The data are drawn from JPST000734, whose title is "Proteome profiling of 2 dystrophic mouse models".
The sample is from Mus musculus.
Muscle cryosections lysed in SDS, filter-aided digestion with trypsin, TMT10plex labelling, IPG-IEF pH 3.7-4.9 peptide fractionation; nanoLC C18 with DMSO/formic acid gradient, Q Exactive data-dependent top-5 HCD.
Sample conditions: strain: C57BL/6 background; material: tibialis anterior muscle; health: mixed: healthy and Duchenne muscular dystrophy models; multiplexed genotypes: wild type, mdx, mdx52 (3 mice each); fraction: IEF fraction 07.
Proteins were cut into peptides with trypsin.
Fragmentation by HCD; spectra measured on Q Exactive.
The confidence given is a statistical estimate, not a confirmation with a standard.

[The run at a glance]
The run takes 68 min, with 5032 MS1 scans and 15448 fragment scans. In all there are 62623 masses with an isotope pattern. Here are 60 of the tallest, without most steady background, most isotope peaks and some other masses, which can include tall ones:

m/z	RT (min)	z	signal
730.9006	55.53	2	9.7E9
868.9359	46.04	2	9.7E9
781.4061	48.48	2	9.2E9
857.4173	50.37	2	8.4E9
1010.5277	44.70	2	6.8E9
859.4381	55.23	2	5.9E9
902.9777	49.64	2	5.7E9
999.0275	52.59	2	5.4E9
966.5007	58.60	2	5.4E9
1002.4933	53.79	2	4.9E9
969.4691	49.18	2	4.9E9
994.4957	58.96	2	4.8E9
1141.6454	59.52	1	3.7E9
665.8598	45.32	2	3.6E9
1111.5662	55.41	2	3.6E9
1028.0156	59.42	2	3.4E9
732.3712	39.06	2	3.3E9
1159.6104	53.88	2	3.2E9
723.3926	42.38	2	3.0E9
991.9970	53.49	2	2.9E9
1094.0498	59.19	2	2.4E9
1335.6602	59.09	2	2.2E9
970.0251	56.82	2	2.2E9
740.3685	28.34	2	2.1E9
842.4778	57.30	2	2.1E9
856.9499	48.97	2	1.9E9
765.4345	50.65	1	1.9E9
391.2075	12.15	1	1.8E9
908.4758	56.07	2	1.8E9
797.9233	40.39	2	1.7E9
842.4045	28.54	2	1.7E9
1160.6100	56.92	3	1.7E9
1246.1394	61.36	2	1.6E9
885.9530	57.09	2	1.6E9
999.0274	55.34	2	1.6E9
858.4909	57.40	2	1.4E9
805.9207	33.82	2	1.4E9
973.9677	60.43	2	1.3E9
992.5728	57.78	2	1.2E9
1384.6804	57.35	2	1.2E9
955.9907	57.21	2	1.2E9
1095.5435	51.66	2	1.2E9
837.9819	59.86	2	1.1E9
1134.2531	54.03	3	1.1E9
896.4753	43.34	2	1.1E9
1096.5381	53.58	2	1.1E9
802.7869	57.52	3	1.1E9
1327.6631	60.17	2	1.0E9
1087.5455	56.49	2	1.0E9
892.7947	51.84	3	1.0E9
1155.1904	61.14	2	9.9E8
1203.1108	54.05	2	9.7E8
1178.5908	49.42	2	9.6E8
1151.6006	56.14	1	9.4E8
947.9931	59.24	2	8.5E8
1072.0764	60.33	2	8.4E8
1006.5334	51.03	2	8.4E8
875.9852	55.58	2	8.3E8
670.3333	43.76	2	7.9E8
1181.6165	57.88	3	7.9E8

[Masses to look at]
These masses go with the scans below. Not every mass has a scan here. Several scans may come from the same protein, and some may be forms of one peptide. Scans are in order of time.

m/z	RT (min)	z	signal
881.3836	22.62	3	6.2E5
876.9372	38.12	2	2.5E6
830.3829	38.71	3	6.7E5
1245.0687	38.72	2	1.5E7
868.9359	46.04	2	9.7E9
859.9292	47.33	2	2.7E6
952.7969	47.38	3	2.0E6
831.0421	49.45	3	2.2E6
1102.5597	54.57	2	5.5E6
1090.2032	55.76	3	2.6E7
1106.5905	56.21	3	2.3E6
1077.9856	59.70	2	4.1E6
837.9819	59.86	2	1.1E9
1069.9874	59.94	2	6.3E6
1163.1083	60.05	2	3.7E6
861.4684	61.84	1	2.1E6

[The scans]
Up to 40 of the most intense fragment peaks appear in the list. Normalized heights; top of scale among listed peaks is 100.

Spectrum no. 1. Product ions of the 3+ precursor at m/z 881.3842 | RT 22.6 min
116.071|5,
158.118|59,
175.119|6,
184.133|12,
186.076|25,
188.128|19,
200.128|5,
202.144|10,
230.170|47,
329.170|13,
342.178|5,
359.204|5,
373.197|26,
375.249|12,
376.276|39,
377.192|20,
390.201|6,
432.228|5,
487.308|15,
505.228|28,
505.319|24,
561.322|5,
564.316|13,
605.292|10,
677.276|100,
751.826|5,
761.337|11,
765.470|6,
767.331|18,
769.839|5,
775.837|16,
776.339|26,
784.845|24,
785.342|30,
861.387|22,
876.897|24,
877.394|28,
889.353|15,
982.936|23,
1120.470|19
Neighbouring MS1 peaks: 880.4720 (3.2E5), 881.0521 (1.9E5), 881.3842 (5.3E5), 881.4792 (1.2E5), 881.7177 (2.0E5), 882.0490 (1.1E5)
Labelled peaks: y1 175.12 | intact tag 230.17 | y3-NH3 342.18 | y3 359.20 | b1 390.20 | b2 505.23 | b4 677.28 | b9^2 761.34 | y7 861.39 | y13^2 876.90 | y13^2 isotope 877.39 | b6 889.35 | y15^2 982.94 | y10 1120.47
Peptide: (tmt)-C(cam)DGDPDC(cam)K(tmt)DGSDEVNC(cam)PSR via the M+1 peak
How sure: 90%

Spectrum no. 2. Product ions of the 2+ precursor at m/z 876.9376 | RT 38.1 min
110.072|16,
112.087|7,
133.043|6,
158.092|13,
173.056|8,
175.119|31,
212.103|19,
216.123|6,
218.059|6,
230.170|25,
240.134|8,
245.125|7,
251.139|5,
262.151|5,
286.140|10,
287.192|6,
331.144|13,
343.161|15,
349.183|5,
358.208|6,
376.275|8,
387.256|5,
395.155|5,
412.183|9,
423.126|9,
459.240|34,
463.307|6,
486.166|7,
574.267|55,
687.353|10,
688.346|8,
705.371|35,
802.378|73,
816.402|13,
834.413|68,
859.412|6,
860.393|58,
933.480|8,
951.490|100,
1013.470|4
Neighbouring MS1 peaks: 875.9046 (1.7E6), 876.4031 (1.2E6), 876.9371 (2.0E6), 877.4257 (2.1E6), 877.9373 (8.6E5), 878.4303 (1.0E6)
Labelled peaks: imm. R-NH3 112.09 | y1-NH3 158.09 | internal GD 173.06 | y1 175.12 | intact tag 230.17 | y2-NH3 245.13 | y2 262.15 | b1 287.19 | y3 349.18 | b3 459.24 | b4 574.27 | b5 687.35 | b6 802.38 | y8-H2O 933.48 | y8 951.49
Peptide: (tmt)-GGDDLDP(ox)NYVLSSR
How sure: 50%
Runners-up: something else - 50%

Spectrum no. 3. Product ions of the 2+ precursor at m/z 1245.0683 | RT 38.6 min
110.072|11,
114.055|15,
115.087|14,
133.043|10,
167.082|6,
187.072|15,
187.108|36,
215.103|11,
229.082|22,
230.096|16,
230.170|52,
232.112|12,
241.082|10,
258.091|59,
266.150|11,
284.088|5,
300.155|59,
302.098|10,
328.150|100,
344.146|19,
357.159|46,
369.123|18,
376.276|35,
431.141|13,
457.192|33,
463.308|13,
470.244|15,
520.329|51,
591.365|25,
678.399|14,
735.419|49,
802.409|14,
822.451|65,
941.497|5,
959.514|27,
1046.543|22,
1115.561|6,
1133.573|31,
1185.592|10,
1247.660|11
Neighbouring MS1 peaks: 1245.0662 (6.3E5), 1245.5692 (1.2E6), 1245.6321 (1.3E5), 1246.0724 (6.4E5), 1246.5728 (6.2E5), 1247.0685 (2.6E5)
Labelled peaks: imm. H 110.07 | b1 114.06 | imm. C(cam) 133.04 | internal GE 187.07 | internal DV-CO 187.11 | internal DV 215.10 | b2 229.08 | internal PC(cam)-CO 230.10 | intact tag 230.17 | internal PC(cam) 258.09 | internal EDG-H2O 284.09 | a3 300.16 | internal EDG 302.10 | b3 328.15 | internal DVE 344.15 | internal PC(cam)V 357.16 | y1 376.28 | internal EDGE 431.14 | b4 457.19 | y2 463.31 | internal PC(cam)VL 470.24 | y3 520.33 | y4 591.37 | y5 678.40 | y6 735.42 | y7 822.45 | y8-H2O 941.50 | y8 959.51 | y9 1046.54 | y10-H2O 1115.56 | y10 1133.57
Peptide: (ac)-ADVEDGEEPC(cam)VLSSHSGSAGSK(tmt)
How sure: 99%

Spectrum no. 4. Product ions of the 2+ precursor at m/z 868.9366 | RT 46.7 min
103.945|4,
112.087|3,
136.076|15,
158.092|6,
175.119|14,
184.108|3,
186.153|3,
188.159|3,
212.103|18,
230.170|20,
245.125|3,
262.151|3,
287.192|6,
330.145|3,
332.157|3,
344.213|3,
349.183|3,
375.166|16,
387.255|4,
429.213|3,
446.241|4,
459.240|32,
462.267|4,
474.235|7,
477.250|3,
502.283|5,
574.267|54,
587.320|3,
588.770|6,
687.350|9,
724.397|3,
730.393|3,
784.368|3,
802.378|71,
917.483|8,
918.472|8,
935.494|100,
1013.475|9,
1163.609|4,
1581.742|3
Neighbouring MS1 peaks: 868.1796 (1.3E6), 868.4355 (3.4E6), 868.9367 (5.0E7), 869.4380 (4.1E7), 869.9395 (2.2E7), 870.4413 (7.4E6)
Labelled peaks: imm. R-NH3 112.09 | imm. Y 136.08 | y1-NH3 158.09 | y1 175.12 | internal PN-CO 184.11 | internal PN 212.10 | intact tag 230.17 | y2-NH3 245.13 | y2 262.15 | b1 287.19 | y3-NH3 332.16 | b2 344.21 | y3 349.18 | internal PNY 375.17 | b3 459.24 | y4 462.27 | internal PNYV 474.24 | b4 574.27 | internal PNYVL 587.32 | b5 687.35 | y6 724.40 | b6-H2O 784.37 | b6 802.38 | y8-H2O 917.48 | y8-NH3 918.47 | y8 935.49 | b8 1013.48 | y10 1163.61
Peptide: (tmt)-GGDDLDPNYVLSSR
How sure: 99%

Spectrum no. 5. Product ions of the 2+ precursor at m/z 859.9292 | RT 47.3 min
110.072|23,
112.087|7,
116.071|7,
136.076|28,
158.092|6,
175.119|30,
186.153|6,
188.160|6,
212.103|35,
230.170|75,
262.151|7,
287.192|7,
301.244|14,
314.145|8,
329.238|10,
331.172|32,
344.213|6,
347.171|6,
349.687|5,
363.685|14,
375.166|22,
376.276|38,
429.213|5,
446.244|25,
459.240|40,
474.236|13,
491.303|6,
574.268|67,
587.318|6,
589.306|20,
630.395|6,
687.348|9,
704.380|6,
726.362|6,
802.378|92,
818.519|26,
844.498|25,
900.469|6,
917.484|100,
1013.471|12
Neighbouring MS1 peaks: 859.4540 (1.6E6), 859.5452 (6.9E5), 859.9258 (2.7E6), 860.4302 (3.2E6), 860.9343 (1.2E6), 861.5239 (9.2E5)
Relative to scan 4, this peptide measures about 18.01 Da lighter. Recurring here: scan 4's b2, b3, b4, b5, b6, b8, y1 and y2. Shifted by that mass: that scan's y3 to 331.17, y8 to 917.48.
Labelled peaks: imm. R-NH3 112.09 | imm. Y 136.08 | y1-NH3 158.09 | y1 175.12 | internal PN 212.10 | intact tag 230.17 | y2 262.15 | b1 287.19 | y3-NH3 314.15 | y3 331.17 | b2 344.21 | internal PNY 375.17 | b3 459.24 | internal PNYV 474.24 | b4 574.27 | internal PNYVL 587.32 | b5 687.35 | b6 802.38 | y8 917.48 | b8 1013.47
Peptide: (tmt)-GGDDLDPNYVLS(-h2o)SR
How sure: 80%
Runners-up: (tmt)-GGDDLDPNYVLSS(-h2o)R - 10%
Same sequence; the site is what is uncertain.

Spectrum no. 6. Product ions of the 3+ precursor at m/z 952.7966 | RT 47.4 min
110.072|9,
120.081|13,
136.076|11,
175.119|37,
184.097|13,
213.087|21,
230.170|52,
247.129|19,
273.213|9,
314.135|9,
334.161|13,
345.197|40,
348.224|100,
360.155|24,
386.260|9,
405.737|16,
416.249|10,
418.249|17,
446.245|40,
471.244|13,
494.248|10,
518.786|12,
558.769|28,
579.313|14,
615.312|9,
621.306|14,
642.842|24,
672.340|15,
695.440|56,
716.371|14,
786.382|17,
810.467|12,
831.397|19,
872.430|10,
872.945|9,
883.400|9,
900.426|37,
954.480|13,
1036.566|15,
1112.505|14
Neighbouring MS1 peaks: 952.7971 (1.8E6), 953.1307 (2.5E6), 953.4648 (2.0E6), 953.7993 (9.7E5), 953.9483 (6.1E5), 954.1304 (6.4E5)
Labelled peaks: imm. F 120.08 | imm. Y 136.08 | y1 175.12 | internal PD 213.09 | intact tag 230.17 | internal PDT 314.14 | b1 345.20 | y3^2 348.22 | internal PFD 360.16 | y4^2 405.74 | a2 418.25 | b2 446.25 | y6^2 518.79 | y8^2 642.84 | b4 672.34 | y3 695.44 | b5 786.38 | y4 810.47 | a6 872.43 | y12^2 872.95 | b6-NH3 883.40 | b6 900.43 | y6 1036.57 | b8 1112.51
Peptide: (tmt)-DTPENNPDTPFDFTPEN(deam)YK(tmt)R
How sure: 99%

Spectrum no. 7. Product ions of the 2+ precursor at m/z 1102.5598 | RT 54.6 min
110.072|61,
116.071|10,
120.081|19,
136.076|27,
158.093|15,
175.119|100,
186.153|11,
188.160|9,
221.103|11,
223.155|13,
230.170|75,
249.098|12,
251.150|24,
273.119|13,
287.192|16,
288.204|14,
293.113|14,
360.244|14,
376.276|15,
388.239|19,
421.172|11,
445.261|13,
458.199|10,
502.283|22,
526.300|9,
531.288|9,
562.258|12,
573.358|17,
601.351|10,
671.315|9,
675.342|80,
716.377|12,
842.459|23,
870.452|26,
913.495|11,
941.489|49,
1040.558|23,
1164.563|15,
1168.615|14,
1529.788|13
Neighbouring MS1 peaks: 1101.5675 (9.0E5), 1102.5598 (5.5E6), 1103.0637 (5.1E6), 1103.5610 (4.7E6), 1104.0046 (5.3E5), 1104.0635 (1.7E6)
Labelled peaks: imm. F 120.08 | y1-NH3 158.09 | y1 175.12 | intact tag 230.17 | y2-NH3 273.12 | b1 287.19 | a2 360.24 | b2 388.24 | b3 445.26 | y4-NH3 458.20 | b4 502.28 | y5 562.26 | a5 573.36 | b5 601.35 | y6 675.34 | b6 716.38 | a8 842.46 | b8 870.45 | a9 913.50 | b9 941.49 | b10 1040.56 | y11 1164.56 | b12 1168.62 | b15 1529.79
Peptide: (tmt)-GTGGVDT(-h2o)AAVGAVFDISNADR
How sure: 80%
Runners-up: (tmt)-GTGGVD(-h2o)TAAVGAVFDISNADR - 10%; something else - 10%
Same sequence; the site is what is uncertain.

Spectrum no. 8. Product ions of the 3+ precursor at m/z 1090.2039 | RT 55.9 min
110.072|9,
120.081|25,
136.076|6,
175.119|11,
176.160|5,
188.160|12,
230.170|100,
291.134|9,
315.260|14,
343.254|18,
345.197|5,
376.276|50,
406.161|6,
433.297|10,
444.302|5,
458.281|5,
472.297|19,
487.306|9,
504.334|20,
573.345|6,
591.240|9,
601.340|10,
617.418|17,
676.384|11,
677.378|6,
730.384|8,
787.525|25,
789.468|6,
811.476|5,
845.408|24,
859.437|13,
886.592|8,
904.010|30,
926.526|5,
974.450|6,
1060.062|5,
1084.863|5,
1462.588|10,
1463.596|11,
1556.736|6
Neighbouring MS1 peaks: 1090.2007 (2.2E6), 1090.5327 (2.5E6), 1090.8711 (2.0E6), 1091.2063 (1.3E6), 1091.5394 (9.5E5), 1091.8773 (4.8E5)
Labelled peaks: imm. F 120.08 | intact tag 230.17 | a1 315.26 | b1 343.25 | y1 376.28 | a2 444.30 | b2 472.30 | y2-NH3 487.31 | y2 504.33 | a3 573.35 | b3 601.34 | y3 617.42 | b4 730.38 | y5 787.53 | b5 845.41 | y6 886.59 | y14^2 904.01 | b6 974.45 | b10 1462.59 | b10 isotope 1463.60
Peptide: (tmt)-LEEEDEDEEDGERGC(cam)TFLVGLIQK(tmt)
How sure: 99%

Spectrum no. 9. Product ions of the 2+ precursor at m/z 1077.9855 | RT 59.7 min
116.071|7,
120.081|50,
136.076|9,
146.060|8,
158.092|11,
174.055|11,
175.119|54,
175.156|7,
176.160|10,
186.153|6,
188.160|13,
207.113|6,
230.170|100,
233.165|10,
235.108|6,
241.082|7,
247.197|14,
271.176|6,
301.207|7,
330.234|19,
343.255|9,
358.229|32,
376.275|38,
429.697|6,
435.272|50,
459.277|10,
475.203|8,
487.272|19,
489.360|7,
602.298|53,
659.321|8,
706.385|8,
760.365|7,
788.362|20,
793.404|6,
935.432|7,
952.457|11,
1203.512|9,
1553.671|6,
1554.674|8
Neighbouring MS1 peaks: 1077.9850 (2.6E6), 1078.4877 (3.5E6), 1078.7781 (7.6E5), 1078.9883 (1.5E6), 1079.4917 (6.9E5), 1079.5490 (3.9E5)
Labelled peaks: imm. F 120.08 | y1-NH3 158.09 | y1 175.12 | internal SF-CO 207.11 | intact tag 230.17 | internal SF 235.11 | y2-NH3 271.18 | a1 330.23 | b1 358.23 | y3 435.27 | a2 459.28 | b2 487.27 | b3 602.30 | b4 659.32 | a5 760.37 | b5 788.36 | b6 935.43 | y9-NH3 1203.51 | y12 1553.67 | y12 isotope 1554.67
Peptide: (tmt)-QEDGEFWM(diox)SFSDFLR
How sure: 45%
Runners-up: (tmt)-QEDGEFW(diox)MSFSDFLR - 40%; something else - 15%
Same sequence; the site is what is uncertain.

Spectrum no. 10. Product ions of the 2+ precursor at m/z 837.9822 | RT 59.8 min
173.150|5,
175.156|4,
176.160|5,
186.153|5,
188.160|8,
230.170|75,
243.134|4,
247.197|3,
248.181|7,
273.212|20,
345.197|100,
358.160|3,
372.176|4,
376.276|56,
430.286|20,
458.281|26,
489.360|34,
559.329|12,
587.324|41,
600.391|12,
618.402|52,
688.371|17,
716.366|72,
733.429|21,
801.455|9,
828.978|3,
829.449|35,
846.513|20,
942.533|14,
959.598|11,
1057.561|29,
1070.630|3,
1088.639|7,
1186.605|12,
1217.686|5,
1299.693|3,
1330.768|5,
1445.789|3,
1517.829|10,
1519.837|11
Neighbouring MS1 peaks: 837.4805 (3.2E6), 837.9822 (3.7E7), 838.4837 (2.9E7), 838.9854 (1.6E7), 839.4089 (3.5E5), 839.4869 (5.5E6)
Labelled peaks: intact tag 230.17 | internal IE 243.13 | b1 345.20 | internal IDE 358.16 | internal IEE 372.18 | y1 376.28 | a2 430.29 | b2 458.28 | y2 489.36 | a3 559.33 | b3 587.32 | y3-H2O 600.39 | y3 618.40 | a4 688.37 | b4 716.37 | y4 733.43 | a5 801.46 | precursor-H2O^2 828.98 | b5 829.45 | y5 846.51 | b6 942.53 | y6 959.60 | b7 1057.56 | y7-H2O 1070.63 | y7 1088.64 | b8 1186.61 | y8 1217.69 | b9 1299.69 | y9 1330.77
Peptide: (tmt)-DIEEIIDELK(tmt)
How sure: 99%

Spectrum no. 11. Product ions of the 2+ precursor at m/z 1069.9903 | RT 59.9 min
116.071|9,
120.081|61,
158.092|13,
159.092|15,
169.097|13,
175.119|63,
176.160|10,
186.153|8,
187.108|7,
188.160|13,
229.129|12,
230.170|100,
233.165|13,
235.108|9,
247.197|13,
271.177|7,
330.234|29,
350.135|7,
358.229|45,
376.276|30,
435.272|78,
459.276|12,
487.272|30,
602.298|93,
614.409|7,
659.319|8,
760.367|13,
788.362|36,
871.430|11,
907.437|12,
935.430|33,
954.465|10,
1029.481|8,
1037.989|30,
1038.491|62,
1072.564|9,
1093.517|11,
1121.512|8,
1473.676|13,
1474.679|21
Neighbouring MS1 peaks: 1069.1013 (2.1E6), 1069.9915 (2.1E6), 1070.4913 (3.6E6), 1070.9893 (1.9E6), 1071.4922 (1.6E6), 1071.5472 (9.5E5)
Labelled peaks: imm. F 120.08 | y1-NH3 158.09 | imm. W 159.09 | y1 175.12 | intact tag 230.17 | internal SF 235.11 | y2-NH3 271.18 | a1 330.23 | internal FSD 350.14 | b1 358.23 | y3 435.27 | a2 459.28 | b2 487.27 | b3 602.30 | b4 659.32 | a5 760.37 | b5 788.36 | y7 871.43 | a6 907.44 | b6 935.43 | y8-CH4SO 954.47 | precursor-CH4SO^2 1037.99 | precursor-CH4SO^2 isotope 1038.49 | a7 1093.52 | b7 1121.51 | y12-CH4SO 1473.68 | y12-CH4SO isotope 1474.68
Peptide: (tmt)-QEDGEFWM(ox)SFSDFLR
How sure: 99%

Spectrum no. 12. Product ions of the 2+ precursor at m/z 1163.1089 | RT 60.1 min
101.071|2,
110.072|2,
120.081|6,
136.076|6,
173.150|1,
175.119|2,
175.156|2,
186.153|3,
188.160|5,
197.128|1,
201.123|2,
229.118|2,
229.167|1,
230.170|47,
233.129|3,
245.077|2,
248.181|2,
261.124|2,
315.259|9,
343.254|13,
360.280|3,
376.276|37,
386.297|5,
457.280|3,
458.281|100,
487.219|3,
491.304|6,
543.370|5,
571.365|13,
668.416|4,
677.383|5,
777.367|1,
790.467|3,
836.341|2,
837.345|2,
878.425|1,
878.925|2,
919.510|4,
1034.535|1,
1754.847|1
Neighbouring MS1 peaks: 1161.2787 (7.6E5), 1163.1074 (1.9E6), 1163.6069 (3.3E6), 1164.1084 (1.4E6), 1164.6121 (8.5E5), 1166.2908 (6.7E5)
Labelled peaks: imm. F 120.08 | imm. Y 136.08 | internal DL-CO 201.12 | internal DL 229.12 | intact tag 230.17 | internal PY-CO 233.13 | internal DE 245.08 | internal PY 261.12 | a1 315.26 | b1 343.25 | y1 376.28 | b2 458.28 | internal PPYE 487.22 | y2 491.30 | a3 543.37 | b3 571.37 | b4 668.42 | y3 677.38 | y4 790.47 | y5 919.51 | y6 1034.54 | y12 1754.85
Peptide: (tmt)-LDLPPYESFDELWDK(tmt)
How sure: 99%

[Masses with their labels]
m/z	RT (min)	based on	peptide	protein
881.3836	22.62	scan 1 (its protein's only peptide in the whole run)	(tmt)-C(cam)DGDPDC(cam)K(tmt)DGSDEVNC(cam)PSR via the M+1 peak	Vldlr (rests on one peptide)
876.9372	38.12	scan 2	(tmt)-GGDDLDP(ox)NYVLSSR (only a guess)	Ckm (or a close relative), if the peptide is right
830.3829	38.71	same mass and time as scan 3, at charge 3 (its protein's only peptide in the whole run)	(ac)-ADVEDGEEPC(cam)VLSSHSGSAGSK(tmt)	Rnf7 (rests on one peptide)
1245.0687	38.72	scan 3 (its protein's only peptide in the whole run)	(ac)-ADVEDGEEPC(cam)VLSSHSGSAGSK(tmt)	Rnf7 (rests on one peptide)
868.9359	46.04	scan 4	(tmt)-GGDDLDPNYVLSSR	Ckm (or a close relative)
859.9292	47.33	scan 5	(tmt)-GGDDLDPNYVLS(-h2o)SR (site uncertain)	Ckm (or a close relative)
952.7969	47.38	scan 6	(tmt)-DTPENNPDTPFDFTPEN(deam)YK(tmt)R	Ndufv2
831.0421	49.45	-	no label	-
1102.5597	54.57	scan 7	(tmt)-GTGGVDT(-h2o)AAVGAVFDISNADR (site uncertain)	Ckm
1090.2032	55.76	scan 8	(tmt)-LEEEDEDEEDGERGC(cam)TFLVGLIQK(tmt)	Capn2
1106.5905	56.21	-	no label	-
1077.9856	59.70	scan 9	(tmt)-QEDGEFWM(diox)SFSDFLR (site uncertain)	Capn2
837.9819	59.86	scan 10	(tmt)-DIEEIIDELK(tmt)	Ndufv2
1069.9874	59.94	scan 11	(tmt)-QEDGEFWM(ox)SFSDFLR	Capn2
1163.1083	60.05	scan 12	(tmt)-LDLPPYESFDELWDK(tmt)	Nedd4
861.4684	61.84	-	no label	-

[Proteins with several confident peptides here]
- Scans 4, 5 and 7: 2 peptides of Creatine kinase M-type (Ckm, P07310). These scans cover residues 117-130 and 321-341 of its 381 residues. 1 of the peptides could also come from a close relative. Scan 2 may belong here too.
- Scans 6 and 10: 2 peptides of NADH dehydrogenase [ubiquinone] flavoprotein 2, mitochondrial (Ndufv2, Q9D6J6). These scans cover residues 42-61 and 199-208 of its 248 residues.
- Scans 8, 9 and 11: 2 peptides of Calpain-2 catalytic subunit (Capn2, O08529). These scans cover residues 319-333 and 391-414 of its 700 residues.